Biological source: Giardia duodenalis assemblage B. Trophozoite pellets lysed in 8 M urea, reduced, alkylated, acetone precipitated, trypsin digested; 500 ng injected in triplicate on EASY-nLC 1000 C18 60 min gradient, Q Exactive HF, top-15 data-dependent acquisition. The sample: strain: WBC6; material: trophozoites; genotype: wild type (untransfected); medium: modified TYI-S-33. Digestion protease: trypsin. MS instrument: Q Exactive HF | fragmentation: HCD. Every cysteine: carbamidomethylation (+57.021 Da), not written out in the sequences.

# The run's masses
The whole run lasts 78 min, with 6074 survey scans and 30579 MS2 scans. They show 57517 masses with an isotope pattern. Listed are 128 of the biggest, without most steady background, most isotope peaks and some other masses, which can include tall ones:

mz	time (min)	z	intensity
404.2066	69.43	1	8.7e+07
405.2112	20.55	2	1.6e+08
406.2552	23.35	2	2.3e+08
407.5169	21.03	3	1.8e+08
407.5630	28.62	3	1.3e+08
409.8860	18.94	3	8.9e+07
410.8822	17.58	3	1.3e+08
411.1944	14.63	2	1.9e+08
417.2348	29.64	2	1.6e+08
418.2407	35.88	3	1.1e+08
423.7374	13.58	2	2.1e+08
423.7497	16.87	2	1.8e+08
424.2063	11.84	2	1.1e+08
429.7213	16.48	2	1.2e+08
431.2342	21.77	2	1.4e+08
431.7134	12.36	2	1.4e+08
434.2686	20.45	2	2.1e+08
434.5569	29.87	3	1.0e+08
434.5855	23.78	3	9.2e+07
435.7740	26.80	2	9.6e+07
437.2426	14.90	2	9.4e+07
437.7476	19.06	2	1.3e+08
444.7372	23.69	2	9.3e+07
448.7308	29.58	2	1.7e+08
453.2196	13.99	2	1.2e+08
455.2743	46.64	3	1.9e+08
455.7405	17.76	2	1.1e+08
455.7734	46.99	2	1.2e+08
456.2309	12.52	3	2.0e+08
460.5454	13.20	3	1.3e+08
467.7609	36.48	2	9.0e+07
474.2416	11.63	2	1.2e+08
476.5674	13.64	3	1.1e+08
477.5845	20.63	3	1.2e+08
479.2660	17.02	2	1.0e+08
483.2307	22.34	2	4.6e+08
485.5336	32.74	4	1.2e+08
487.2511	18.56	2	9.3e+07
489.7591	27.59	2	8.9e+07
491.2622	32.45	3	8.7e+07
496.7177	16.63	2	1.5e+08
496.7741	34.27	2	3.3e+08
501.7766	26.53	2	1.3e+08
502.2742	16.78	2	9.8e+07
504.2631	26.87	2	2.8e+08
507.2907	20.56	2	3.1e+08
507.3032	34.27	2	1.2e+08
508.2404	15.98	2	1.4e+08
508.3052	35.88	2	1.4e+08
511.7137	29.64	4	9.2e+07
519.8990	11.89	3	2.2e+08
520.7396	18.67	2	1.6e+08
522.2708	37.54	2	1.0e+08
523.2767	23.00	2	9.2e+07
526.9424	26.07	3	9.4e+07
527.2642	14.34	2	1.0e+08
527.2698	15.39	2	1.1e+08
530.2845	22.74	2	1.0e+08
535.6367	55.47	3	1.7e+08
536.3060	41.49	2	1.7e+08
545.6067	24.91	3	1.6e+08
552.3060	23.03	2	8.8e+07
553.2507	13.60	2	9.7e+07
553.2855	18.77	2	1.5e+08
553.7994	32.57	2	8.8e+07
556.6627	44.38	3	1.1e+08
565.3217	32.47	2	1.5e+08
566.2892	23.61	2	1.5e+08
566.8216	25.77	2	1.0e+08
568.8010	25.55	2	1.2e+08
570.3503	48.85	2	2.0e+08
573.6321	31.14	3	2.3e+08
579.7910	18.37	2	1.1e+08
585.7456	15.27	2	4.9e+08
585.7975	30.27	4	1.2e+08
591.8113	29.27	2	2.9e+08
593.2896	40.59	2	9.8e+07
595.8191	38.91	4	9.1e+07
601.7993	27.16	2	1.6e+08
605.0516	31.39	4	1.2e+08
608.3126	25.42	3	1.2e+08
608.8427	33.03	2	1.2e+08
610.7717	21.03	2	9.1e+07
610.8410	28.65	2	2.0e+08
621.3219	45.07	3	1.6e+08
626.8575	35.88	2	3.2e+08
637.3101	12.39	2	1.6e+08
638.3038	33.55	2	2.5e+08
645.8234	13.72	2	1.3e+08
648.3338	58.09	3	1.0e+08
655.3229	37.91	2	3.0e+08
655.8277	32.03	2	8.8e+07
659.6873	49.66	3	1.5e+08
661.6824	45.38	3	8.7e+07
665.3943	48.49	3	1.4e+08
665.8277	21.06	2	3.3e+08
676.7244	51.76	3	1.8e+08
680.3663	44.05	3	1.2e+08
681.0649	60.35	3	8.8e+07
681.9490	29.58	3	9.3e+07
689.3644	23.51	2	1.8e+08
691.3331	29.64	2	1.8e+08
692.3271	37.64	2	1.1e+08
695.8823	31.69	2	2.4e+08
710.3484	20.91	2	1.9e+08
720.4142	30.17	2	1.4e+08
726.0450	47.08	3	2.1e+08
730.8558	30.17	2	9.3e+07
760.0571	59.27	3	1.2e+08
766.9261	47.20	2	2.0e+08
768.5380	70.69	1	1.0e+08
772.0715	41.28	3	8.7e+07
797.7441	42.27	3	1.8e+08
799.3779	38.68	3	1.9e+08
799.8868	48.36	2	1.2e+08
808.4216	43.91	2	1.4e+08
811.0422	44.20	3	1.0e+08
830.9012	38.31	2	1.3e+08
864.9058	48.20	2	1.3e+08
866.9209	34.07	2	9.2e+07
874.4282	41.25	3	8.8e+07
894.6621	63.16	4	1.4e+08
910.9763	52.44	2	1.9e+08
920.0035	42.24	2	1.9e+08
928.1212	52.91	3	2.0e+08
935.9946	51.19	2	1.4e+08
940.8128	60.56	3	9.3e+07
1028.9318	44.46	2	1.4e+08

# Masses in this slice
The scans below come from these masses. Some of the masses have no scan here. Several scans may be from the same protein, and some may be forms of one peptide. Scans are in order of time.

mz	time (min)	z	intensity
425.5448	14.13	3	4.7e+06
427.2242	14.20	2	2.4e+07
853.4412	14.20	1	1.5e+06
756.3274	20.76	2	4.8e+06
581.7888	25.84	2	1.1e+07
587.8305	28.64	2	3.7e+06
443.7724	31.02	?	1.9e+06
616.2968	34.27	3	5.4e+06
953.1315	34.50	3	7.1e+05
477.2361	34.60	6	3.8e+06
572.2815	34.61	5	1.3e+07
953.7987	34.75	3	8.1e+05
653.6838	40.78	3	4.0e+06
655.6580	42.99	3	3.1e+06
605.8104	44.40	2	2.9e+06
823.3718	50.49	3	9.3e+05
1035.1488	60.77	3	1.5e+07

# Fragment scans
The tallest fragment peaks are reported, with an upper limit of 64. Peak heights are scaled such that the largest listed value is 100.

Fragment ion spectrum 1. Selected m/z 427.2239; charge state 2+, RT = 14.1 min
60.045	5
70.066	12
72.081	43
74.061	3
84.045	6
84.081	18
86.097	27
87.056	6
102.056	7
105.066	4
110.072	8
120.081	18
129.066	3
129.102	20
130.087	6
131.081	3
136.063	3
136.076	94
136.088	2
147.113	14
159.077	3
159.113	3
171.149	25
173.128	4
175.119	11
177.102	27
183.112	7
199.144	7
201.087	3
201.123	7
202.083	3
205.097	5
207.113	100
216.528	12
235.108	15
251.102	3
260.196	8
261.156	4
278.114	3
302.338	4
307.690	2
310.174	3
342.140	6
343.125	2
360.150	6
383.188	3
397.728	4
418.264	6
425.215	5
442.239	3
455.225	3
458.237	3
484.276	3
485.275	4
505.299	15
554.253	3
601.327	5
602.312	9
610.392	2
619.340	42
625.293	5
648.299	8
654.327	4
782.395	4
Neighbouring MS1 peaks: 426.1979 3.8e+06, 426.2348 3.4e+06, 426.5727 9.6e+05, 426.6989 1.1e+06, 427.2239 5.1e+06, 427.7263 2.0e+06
Proposed sequence: AYNSGTLK (confidence 99%)
Assignments: 60.045: imm. S, 74.061: imm. T, 84.081: imm. K-NH3, 86.097: imm. L/I, 87.056: imm. N, 129.102: y1-H2O, 130.087: y1-NH3, 131.081: internal-GT-CO, 136.076: imm. Y, 147.113: y1, 159.077: internal-GT, 201.123: y4-NH3++, 202.083: internal-NS, 207.113: a2, 235.108: b2, 260.196: y2, 278.114: internal-YN, 310.174: y6++, 360.150: internal-NSGT, 383.188: y7-NH3++, 418.264: y4, 505.299: y5, 601.327: y6-H2O, 602.312: y6-NH3, 619.340: y6

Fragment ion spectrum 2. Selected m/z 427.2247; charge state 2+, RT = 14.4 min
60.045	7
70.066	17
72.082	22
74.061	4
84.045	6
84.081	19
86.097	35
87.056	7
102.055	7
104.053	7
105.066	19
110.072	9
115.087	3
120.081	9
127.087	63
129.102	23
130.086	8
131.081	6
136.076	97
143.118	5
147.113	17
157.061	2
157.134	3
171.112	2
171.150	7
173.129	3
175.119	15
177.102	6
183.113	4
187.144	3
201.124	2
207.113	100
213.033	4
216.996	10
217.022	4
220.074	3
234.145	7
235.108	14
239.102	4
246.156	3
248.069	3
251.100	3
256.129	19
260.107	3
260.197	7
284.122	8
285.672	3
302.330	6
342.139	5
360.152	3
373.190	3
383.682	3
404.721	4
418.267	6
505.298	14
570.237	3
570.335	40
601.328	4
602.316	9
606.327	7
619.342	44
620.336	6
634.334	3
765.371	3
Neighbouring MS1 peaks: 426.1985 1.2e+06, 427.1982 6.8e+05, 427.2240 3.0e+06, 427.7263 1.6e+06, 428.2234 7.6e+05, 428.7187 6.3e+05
The same precursor as scan 1 and at about the same time. Recurring here: that scan's b2, y1, y2, y4, y5 and y6.
Proposed sequence: AYNSGTLK (confidence 99%)
Assignments: 60.045: imm. S, 74.061: imm. T, 84.081: imm. K-NH3, 86.097: imm. L/I, 87.056: imm. N, 129.102: y1-H2O, 130.086: y1-NH3, 136.076: imm. Y, 147.113: y1, 201.124: y4-NH3++, 207.113: a2, 235.108: b2, 260.197: y2, 360.152: internal-NSGT, 418.267: y4, 505.298: y5, 601.328: y6-H2O, 602.316: y6-NH3, 619.342: y6

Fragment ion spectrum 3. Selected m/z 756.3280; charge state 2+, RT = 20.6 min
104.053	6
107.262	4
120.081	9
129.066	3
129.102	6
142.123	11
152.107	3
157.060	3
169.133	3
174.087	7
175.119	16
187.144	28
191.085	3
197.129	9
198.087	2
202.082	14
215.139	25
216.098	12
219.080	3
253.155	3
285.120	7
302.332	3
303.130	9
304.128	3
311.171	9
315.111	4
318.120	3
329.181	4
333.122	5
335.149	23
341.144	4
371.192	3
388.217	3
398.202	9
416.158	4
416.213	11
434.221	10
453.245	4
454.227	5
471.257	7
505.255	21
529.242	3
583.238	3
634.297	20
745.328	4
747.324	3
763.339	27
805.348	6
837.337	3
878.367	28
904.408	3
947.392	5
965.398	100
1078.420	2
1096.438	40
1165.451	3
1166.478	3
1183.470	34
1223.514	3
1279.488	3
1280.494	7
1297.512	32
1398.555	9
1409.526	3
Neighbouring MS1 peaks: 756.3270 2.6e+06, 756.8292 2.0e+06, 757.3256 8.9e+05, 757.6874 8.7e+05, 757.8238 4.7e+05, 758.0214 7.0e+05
Proposed sequence: ITNSMSDEEAVCR (confidence 99%)
Assignments: 104.053: imm. M, 174.087: internal-NS-CO, 175.119: y1, 187.144: a2, 191.085: internal-SM-CO, 197.129: b2-H2O, 198.087: internal-TN-H2O, 202.082: internal-NS, 215.139: b2, 216.098: internal-TN, 219.080: internal-SM, 285.120: internal-TNS-H2O, 303.130: internal-TNS, 311.171: b3-H2O, 315.111: internal-NSM-H2O, 318.120: y2-NH3, 329.181: b3, 333.122: internal-NSM, 335.149: y2, 388.217: a4, 398.202: b4-H2O, 416.213: b4, 434.221: y3, 505.255: y4, 529.242: b5-H2O, 583.238: y10-H2O++, 745.328: y6-H2O, 747.324: precursor-H2O++, 763.339: y6, 947.392: y8-H2O, 965.398: y8, 1096.438: y9, 1165.451: y10-H2O, 1183.470: y10, 1280.494: y11-NH3, 1297.512: y11, 1398.555: y12

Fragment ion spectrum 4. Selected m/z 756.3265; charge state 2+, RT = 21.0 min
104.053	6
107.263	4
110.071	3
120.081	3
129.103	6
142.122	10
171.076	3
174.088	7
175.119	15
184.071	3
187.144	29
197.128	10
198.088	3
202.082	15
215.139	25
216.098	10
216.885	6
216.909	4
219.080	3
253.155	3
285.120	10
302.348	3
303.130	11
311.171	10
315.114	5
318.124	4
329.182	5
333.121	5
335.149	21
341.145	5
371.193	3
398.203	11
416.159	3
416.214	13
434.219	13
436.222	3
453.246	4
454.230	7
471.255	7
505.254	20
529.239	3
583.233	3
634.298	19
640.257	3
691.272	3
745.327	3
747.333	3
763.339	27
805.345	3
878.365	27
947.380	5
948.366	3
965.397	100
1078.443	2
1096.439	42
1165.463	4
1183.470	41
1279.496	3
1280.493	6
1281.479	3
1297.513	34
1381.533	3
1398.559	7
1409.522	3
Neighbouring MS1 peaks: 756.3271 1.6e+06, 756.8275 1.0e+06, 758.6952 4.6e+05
Same precursor as scan 3 and at about the same time. Shared peaks include that scan's y3, y4, y6, y8, y9, y10, y11 and y12.
Proposed sequence: ITNSMSDEEAVCR (confidence 99%)
Assignments: 104.053: imm. M, 174.088: internal-NS-CO, 175.119: y1, 184.071: internal-NS-H2O, 187.144: a2, 197.128: b2-H2O, 198.088: internal-TN-H2O, 202.082: internal-NS, 215.139: b2, 216.098: internal-TN, 219.080: internal-SM, 285.120: internal-TNS-H2O, 303.130: internal-TNS, 311.171: b3-H2O, 315.114: internal-NSM-H2O, 318.124: y2-NH3, 329.182: b3, 333.121: internal-NSM, 335.149: y2, 398.203: b4-H2O, 416.214: b4, 434.219: y3, 505.254: y4, 529.239: b5-H2O, 583.233: y10-H2O++, 640.257: y11-H2O++, 691.272: y12-NH3++, 745.327: y6-H2O, 763.339: y6, 947.380: y8-H2O, 948.366: y8-NH3, 965.397: y8, 1078.443: b10, 1096.439: y9, 1165.463: y10-H2O, 1183.470: y10, 1279.496: y11-H2O, 1280.493: y11-NH3, 1297.513: y11, 1381.533: y12-NH3, 1398.559: y12

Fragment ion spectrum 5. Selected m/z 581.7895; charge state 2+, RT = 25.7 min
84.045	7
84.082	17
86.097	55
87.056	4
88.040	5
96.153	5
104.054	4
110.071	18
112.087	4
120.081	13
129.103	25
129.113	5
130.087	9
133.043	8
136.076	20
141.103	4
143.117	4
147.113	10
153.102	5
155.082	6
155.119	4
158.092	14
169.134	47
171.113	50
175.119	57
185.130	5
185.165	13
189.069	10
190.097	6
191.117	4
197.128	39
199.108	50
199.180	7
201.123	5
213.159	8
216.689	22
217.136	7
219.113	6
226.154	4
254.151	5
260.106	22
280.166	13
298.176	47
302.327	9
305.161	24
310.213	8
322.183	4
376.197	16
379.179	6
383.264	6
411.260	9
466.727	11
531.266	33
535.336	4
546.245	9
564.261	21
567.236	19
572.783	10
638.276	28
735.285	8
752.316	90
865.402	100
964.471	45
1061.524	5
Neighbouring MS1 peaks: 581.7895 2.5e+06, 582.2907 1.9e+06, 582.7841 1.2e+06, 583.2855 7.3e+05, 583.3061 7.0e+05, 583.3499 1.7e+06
Proposed sequence: TPVLNACMTR (confidence 99%)
Assignments: 86.097: imm. L/I, 87.056: imm. N, 104.054: imm. M, 112.087: imm. R-NH3, 129.113: imm. R, 133.043: imm. C(cam), 158.092: y1-NH3, 169.134: internal-PV-CO, 171.113: a2, 175.119: y1, 185.165: internal-VL-CO, 197.128: internal-PV, 199.108: b2, 213.159: internal-VL, 280.166: b3-H2O, 298.176: b3, 310.213: internal-PVL, 383.264: a4, 411.260: b4, 531.266: y9++, 567.236: y4, 572.783: precursor-H2O++, 638.276: y5, 735.285: y6-NH3, 752.316: y6, 865.402: y7, 964.471: y8, 1061.524: y9

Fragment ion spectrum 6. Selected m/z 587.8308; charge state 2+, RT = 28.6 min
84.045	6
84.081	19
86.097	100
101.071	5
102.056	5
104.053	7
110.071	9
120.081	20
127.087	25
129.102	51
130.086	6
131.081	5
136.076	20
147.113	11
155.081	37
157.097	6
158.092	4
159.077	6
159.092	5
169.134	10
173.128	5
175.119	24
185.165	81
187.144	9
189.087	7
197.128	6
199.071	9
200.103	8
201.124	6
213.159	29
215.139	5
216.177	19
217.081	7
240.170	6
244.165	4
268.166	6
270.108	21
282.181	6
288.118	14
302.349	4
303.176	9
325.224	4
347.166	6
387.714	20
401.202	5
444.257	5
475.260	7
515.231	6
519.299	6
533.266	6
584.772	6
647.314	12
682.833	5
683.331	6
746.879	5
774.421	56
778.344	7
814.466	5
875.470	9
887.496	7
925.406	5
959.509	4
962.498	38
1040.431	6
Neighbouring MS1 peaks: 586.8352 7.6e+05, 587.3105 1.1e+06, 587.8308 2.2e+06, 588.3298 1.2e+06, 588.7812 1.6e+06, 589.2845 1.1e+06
Proposed sequence: VISTPSACVLK (confidence 99%)
Protein: Spindle assembly abnormal protein 6 N-terminal domain-containing protein (QR46_3064, A0A132NSI5)
Assignments: 84.081: imm. K-NH3, 86.097: imm. L/I, 129.102: y1-H2O, 130.086: y1-NH3, 131.081: internal-SA-CO, 147.113: y1, 159.077: internal-SA, 173.128: internal-IS-CO, 185.165: a2, 189.087: internal-ST, 201.124: internal-IS, 213.159: b2, 282.181: b3-H2O, 387.714: y7++, 515.231: internal-PSACV, 519.299: y4, 774.421: y7, 875.470: y8, 962.498: y9

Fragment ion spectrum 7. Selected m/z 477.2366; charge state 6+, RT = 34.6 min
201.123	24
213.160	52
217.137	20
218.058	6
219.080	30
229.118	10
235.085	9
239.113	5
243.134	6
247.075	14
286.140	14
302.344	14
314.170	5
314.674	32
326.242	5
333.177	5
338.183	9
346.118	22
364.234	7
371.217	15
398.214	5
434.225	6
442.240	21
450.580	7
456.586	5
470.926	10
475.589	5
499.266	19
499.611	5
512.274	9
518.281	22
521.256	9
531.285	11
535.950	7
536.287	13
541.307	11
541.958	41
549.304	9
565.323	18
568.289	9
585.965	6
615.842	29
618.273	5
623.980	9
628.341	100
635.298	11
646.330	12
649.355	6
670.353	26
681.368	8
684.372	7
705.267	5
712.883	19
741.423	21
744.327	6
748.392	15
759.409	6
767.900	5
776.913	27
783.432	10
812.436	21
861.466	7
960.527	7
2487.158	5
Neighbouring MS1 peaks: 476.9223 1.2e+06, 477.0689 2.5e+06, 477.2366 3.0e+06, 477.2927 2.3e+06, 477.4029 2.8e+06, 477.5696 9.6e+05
Proposed sequence: AVDICGQMIDMAGAGHTAAIHTAPHRR isolated at M+1 (confidence 90%)
Assignments: 286.140: b3, 346.118: internal-CGQ, 456.586: y12+++, 475.589: y13+++, 499.266: y14+++, 518.281: y15+++, 541.958: y16+++, 565.323: y4, 615.842: y11++, 623.980: y18+++, 684.372: y12++, 712.883: y13++, 744.327: b7, 748.392: y14++, 767.900: y15-H2O++, 776.913: y15++, 812.436: y16++

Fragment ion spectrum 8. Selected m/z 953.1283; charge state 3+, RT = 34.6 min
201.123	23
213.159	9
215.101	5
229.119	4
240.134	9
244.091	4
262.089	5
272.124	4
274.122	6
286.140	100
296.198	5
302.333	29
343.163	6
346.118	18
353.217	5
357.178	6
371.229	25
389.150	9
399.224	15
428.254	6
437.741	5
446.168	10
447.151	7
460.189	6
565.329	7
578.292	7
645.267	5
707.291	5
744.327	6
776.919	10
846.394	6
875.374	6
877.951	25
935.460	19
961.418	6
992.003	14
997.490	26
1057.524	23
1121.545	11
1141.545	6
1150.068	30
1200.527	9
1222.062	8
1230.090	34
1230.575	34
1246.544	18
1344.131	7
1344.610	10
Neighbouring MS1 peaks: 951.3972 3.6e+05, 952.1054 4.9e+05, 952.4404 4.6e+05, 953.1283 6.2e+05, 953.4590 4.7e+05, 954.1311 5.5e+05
Proposed sequence: AVDICGQMIDMAGAGHTAAIHTAPHRR (confidence 90%)
Assignments: 201.123: internal-DI-CO, 215.101: internal-VD, 229.119: internal-DI, 274.122: internal-IC, 286.140: b3, 346.118: internal-CGQ, 371.229: a4, 389.150: internal-DIC, 399.224: b4, 437.741: y7++, 446.168: internal-DICG, 565.329: y4, 744.327: b7, 776.919: y15++, 875.374: b8, 877.951: y17++, 935.460: y18++, 992.003: y19++, 1057.524: y20++, 1121.545: y21++, 1141.545: y22-NH3++, 1150.068: y22++, 1230.090: y23++, 1344.131: y25++

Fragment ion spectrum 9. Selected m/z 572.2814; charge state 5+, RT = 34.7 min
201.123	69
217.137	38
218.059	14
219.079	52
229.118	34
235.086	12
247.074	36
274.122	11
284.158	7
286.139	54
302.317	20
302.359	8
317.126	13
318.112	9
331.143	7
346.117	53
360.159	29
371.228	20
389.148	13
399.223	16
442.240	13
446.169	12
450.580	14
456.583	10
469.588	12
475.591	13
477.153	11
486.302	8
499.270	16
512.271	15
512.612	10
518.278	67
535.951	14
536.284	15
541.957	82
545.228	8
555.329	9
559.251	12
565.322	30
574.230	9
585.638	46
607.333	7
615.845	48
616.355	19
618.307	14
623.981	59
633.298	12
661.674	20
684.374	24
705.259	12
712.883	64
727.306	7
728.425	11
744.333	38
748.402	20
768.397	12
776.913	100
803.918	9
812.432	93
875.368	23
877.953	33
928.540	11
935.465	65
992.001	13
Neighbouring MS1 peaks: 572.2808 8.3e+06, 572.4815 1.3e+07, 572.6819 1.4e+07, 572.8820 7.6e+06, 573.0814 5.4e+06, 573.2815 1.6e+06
Same neutral mass as scan 8, at another charge and at about the same time. Shared peaks include that scan's b3, b4, b7, b8, y15++, y17++, y18++ and y19++.
Proposed sequence: AVDICGQMIDMAGAGHTAAIHTAPHRR (confidence 99%)
Assignments: 201.123: internal-DI-CO, 218.059: internal-CG, 219.079: internal-DM-CO, 229.118: internal-DI, 247.074: internal-DM, 274.122: internal-IC, 286.139: b3, 317.126: internal-GQM, 318.112: internal-DMA, 331.143: internal-ICG, 346.117: internal-CGQ, 360.159: internal-MID, 371.228: a4, 389.148: internal-DIC, 399.223: b4, 446.169: internal-DICG, 456.583: y12+++, 475.591: y13+++, 499.270: y14+++, 518.278: y15+++, 541.957: y16+++, 559.251: b5, 585.638: y17+++, 607.333: y11-NH3++, 615.845: y11++, 623.981: y18+++, 661.674: y19+++, 684.374: y12++, 712.883: y13++, 727.306: b7-NH3, 744.333: b7, 748.402: y14++, 768.397: y15-NH3++, 776.913: y15++, 803.918: y16-NH3++, 812.432: y16++, 875.368: b8, 877.953: y17++, 935.465: y18++, 992.001: y19++

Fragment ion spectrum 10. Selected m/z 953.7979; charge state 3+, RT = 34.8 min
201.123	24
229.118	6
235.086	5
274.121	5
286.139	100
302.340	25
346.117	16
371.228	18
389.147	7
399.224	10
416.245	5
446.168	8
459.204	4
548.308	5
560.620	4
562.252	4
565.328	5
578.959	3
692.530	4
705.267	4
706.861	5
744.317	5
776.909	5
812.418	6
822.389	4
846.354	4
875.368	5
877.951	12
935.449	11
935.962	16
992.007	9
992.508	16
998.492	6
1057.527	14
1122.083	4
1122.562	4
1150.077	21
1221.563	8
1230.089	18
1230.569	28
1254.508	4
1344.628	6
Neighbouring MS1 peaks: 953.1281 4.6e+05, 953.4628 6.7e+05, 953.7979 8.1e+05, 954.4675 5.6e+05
Proposed sequence: AVDICGQMIDMAGAGHTAAIHTAPHRR isolated at M+2 (confidence 90%)
Assignments: 201.123: internal-DI-CO, 229.118: internal-DI, 274.121: internal-IC, 286.139: b3, 346.117: internal-CGQ, 371.228: a4, 389.147: internal-DIC, 399.224: b4, 446.168: internal-DICG, 459.204: internal-ICGQ, 548.308: y4-NH3, 565.328: y4, 776.909: y15++, 812.418: y16++, 875.368: b8, 877.951: y17++, 935.449: y18++, 992.007: y19++, 992.508: y19++ isotope, 1057.527: y20++, 1150.077: y22++, 1221.563: y23-NH3++, 1230.089: y23++

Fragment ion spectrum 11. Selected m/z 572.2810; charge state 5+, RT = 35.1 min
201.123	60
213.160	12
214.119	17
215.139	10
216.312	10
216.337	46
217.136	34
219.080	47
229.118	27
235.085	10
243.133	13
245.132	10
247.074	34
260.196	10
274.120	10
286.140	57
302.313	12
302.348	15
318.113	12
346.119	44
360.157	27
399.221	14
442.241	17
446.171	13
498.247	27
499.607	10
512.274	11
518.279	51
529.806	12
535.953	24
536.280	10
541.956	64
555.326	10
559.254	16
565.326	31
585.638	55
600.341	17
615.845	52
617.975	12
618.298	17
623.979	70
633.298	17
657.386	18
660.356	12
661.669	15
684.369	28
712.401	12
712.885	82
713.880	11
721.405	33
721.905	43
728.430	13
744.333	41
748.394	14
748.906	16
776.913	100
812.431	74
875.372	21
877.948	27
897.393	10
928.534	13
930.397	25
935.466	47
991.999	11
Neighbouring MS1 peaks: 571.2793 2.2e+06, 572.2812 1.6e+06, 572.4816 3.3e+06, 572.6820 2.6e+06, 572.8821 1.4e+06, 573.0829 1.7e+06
Same precursor as scan 9 and at about the same time. Recurring here: that scan's y16++, y16+++, y17++, y17+++, y18++, y18+++, y19++ and y19+++.
Proposed sequence: AVDICGQMIDMAGAGHTAAIHTAPHRR (confidence 99%)
Assignments: 201.123: internal-DI-CO, 217.136: internal-MI-CO, 219.080: internal-DM-CO, 229.118: internal-DI, 245.132: internal-MI, 247.074: internal-DM, 274.120: internal-IC, 286.140: b3, 318.113: internal-DMA, 346.119: internal-CGQ, 360.157: internal-MID, 399.221: b4, 446.171: internal-DICG, 518.279: y15+++, 529.806: y9++, 541.956: y16+++, 559.254: b5, 565.326: y4, 585.638: y17+++, 615.845: y11++, 623.979: y18+++, 661.669: y19+++, 684.369: y12++, 712.885: y13++, 744.333: b7, 748.394: y14++, 776.913: y15++, 812.431: y16++, 875.372: b8, 877.948: y17++, 935.466: y18++, 991.999: y19++

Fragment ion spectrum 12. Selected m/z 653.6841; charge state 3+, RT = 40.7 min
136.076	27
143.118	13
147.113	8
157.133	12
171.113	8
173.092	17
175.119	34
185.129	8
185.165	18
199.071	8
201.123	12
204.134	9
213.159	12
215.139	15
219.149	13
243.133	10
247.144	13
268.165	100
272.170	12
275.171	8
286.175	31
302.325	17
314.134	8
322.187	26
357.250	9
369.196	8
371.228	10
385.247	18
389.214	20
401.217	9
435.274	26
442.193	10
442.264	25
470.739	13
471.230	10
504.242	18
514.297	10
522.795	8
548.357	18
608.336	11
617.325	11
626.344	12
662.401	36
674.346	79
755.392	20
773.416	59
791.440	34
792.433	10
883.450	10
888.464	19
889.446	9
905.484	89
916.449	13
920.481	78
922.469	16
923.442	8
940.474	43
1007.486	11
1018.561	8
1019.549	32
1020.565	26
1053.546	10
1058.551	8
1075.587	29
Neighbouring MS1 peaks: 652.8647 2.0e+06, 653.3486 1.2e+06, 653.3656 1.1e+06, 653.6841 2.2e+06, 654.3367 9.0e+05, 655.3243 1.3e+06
Proposed sequence: KLEAPSEQGLNENLLFR isolated at M+1 (confidence 99%)
Protein: Spindle assembly abnormal protein 6 N-terminal domain-containing protein (QR46_3064, A0A132NSI5)
Assignments: 143.118: internal-GL-CO, 171.113: internal-GL, 175.119: y1, 215.139: internal-LE-CO, 243.133: internal-LE, 314.134: internal-PSE, 322.187: y2, 369.196: b7-H2O++, 371.228: b3, 435.274: y3, 442.193: internal-PSEQ, 442.264: b4, 470.739: b9++, 548.357: y4, 608.336: b6-H2O, 626.344: b6, 662.401: y5, 755.392: b7, 791.440: y6, 883.450: b8, 888.464: y7-NH3, 905.484: y7, 922.469: b9-H2O, 923.442: b9-NH3, 940.474: b9, 1018.561: y8, 1053.546: b10, 1058.551: y9-NH3, 1075.587: y9

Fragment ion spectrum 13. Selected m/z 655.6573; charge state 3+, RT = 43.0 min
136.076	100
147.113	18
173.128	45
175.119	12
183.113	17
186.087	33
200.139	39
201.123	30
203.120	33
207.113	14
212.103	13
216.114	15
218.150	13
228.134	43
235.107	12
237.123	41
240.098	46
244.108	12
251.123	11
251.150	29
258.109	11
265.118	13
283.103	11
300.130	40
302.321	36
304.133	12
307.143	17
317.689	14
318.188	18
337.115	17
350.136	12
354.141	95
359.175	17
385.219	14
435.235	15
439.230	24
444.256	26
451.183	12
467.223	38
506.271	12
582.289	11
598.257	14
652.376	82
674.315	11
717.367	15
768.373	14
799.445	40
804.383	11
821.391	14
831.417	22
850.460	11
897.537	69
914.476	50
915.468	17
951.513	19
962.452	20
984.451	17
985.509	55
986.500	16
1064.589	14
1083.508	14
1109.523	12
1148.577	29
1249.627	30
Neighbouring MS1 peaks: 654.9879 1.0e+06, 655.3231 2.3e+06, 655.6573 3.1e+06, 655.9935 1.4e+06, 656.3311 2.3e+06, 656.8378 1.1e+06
Proposed sequence: EQNLMVTYADFPSHLAK isolated at M+1 (confidence 99%)
Protein: Spindle assembly abnormal protein 6 N-terminal domain-containing protein (QR46_3064, A0A132NSI5)
Assignments: 136.076: imm. Y, 147.113: y1, 200.139: y2-H2O, 201.123: y2-NH3, 207.113: internal-YA-CO, 218.150: y2, 228.134: internal-NL, 235.107: internal-YA, 237.123: internal-TY-CO, 240.098: b2-H2O, 251.150: internal-HL, 258.109: b2, 265.118: internal-TY, 317.689: y6-H2O++, 318.188: y6-H2O++ isotope, 350.136: internal-YAD, 354.141: b3-H2O, 359.175: internal-NLM, 435.235: internal-PSHL, 451.183: internal-TYAD, 467.223: b4-H2O, 506.271: internal-PSHLA, 652.376: y6, 799.445: y7, 914.476: y8, 985.509: y9, 1148.577: y10, 1249.627: y11

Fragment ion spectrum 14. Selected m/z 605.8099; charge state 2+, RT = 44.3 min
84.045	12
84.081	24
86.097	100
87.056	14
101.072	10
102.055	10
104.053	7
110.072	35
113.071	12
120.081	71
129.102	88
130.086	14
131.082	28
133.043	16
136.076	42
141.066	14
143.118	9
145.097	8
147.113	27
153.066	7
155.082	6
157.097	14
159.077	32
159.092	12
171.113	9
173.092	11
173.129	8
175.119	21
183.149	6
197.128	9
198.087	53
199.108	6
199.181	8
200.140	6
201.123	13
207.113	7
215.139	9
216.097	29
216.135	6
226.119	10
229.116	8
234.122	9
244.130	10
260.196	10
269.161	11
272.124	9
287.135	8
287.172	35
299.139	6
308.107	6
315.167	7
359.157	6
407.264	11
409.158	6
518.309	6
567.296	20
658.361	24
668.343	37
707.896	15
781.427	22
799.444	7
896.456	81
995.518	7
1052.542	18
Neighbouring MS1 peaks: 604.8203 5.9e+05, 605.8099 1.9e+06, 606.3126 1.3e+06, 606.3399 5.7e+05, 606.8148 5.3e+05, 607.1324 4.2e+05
Proposed sequence: ASGVDLTCFLK (confidence 99%)
Assignments: 84.081: imm. K-NH3, 86.097: imm. L/I, 120.081: imm. F, 129.102: y1-H2O, 130.086: y1-NH3, 131.082: a2, 133.043: imm. C(cam), 141.066: b2-H2O, 147.113: y1, 157.097: internal-GV, 159.077: b2, 197.128: internal-LT-H2O, 198.087: b3-H2O, 201.123: internal-DL-CO, 215.139: internal-LT, 216.097: b3, 226.119: internal-SGV-H2O, 229.116: internal-DL, 244.130: internal-SGV, 260.196: y2, 272.124: internal-GVD, 287.172: a4, 308.107: internal-CF, 315.167: b4, 359.157: internal-SGVD, 407.264: y3, 567.296: y4, 668.343: y5, 781.427: y6, 896.456: y7, 995.518: y8, 1052.542: y9

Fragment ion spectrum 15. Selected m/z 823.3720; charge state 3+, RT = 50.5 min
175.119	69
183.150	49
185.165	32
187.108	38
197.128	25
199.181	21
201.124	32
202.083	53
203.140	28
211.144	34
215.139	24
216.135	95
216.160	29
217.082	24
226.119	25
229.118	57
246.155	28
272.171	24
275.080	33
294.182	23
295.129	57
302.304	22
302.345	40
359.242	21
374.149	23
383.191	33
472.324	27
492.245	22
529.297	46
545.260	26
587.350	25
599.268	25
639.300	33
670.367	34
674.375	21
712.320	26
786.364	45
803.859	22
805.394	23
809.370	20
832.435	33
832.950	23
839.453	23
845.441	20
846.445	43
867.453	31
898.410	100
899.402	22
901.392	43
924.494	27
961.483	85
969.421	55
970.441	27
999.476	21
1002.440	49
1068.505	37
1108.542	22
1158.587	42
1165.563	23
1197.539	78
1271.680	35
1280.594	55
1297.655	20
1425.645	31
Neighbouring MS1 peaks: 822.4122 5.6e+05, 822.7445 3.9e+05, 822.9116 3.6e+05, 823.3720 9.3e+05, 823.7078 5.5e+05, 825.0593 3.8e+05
Proposed sequence: SVWTHTGEPLGDWTDFKSEFE (confidence 99%)
Assignments: 187.108: b2, 295.129: y2, 383.191: internal-PLGD, 492.245: internal-TDFK, 639.300: y5, 786.364: y6, 898.410: b8, 901.392: y7, 970.441: b17-H2O++, 1002.440: y8, 1108.542: b10, 1165.563: b11, 1280.594: b12

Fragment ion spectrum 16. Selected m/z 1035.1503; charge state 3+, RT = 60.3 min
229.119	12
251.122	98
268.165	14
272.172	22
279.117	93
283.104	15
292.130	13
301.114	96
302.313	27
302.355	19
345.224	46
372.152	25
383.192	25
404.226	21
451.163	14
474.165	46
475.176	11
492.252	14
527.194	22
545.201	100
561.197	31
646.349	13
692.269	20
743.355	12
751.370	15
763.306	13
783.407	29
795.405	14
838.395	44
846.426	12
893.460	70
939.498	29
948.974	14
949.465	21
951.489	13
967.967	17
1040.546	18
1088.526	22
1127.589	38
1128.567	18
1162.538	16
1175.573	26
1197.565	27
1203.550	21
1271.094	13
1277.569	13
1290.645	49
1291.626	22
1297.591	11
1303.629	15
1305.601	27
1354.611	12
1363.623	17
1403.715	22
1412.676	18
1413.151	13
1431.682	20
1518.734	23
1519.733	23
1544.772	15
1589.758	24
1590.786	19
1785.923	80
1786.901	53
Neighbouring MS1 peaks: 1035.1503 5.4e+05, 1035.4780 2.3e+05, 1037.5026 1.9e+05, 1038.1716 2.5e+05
Proposed sequence: MFVDGFNDLENEFIQQSHISSGFDIGR isolated at M+1 (confidence 98%)
Assignments: 251.122: a2, 279.117: b2, 292.130: internal-SGF, 345.224: y3, 751.370: y7, 838.395: y8, 846.426: y15++, 951.489: y9, 967.967: y17++, 1088.526: y10, 1175.573: y11, 1203.550: y21++, 1303.629: y12, 1305.601: y23++, 1354.611: y24-NH3++, 1412.676: y25++, 1431.682: y13, 1544.772: y14

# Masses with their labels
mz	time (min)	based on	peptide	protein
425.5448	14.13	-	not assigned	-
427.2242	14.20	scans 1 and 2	AYNSGTLK	-
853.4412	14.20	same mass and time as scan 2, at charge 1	AYNSGTLK	-
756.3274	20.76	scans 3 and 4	ITNSMSDEEAVCR	-
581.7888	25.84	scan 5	TPVLNACMTR	-
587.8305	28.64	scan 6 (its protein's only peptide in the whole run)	VISTPSACVLK	Spindle assembly abnormal protein 6 N-terminal domain-containing protein (A0A132NSI5) (rests on one peptide)
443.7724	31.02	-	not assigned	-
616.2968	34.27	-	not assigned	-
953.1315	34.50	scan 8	AVDICGQMIDMAGAGHTAAIHTAPHRR	-
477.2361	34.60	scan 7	AVDICGQMIDMAGAGHTAAIHTAPHRR isolated at M+1	-
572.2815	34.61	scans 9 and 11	AVDICGQMIDMAGAGHTAAIHTAPHRR	-
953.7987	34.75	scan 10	AVDICGQMIDMAGAGHTAAIHTAPHRR isolated at M+2	-
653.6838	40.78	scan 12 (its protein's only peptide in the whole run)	KLEAPSEQGLNENLLFR isolated at M+1	Spindle assembly abnormal protein 6 N-terminal domain-containing protein (A0A132NSI5) (rests on one peptide)
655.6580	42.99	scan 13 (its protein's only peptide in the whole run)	EQNLMVTYADFPSHLAK isolated at M+1	Spindle assembly abnormal protein 6 N-terminal domain-containing protein (A0A132NSI5) (rests on one peptide)
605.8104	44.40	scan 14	ASGVDLTCFLK	-
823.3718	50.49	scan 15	SVWTHTGEPLGDWTDFKSEFE	-
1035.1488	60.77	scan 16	MFVDGFNDLENEFIQQSHISSGFDIGR isolated at M+1	-

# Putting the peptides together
- Scans 6, 12 and 13: 3 peptides of Spindle assembly abnormal protein 6 N-terminal domain-containing protein (QR46_3064, A0A132NSI5). These scans cover residues 34-61 and 87-103 of its 202 residues.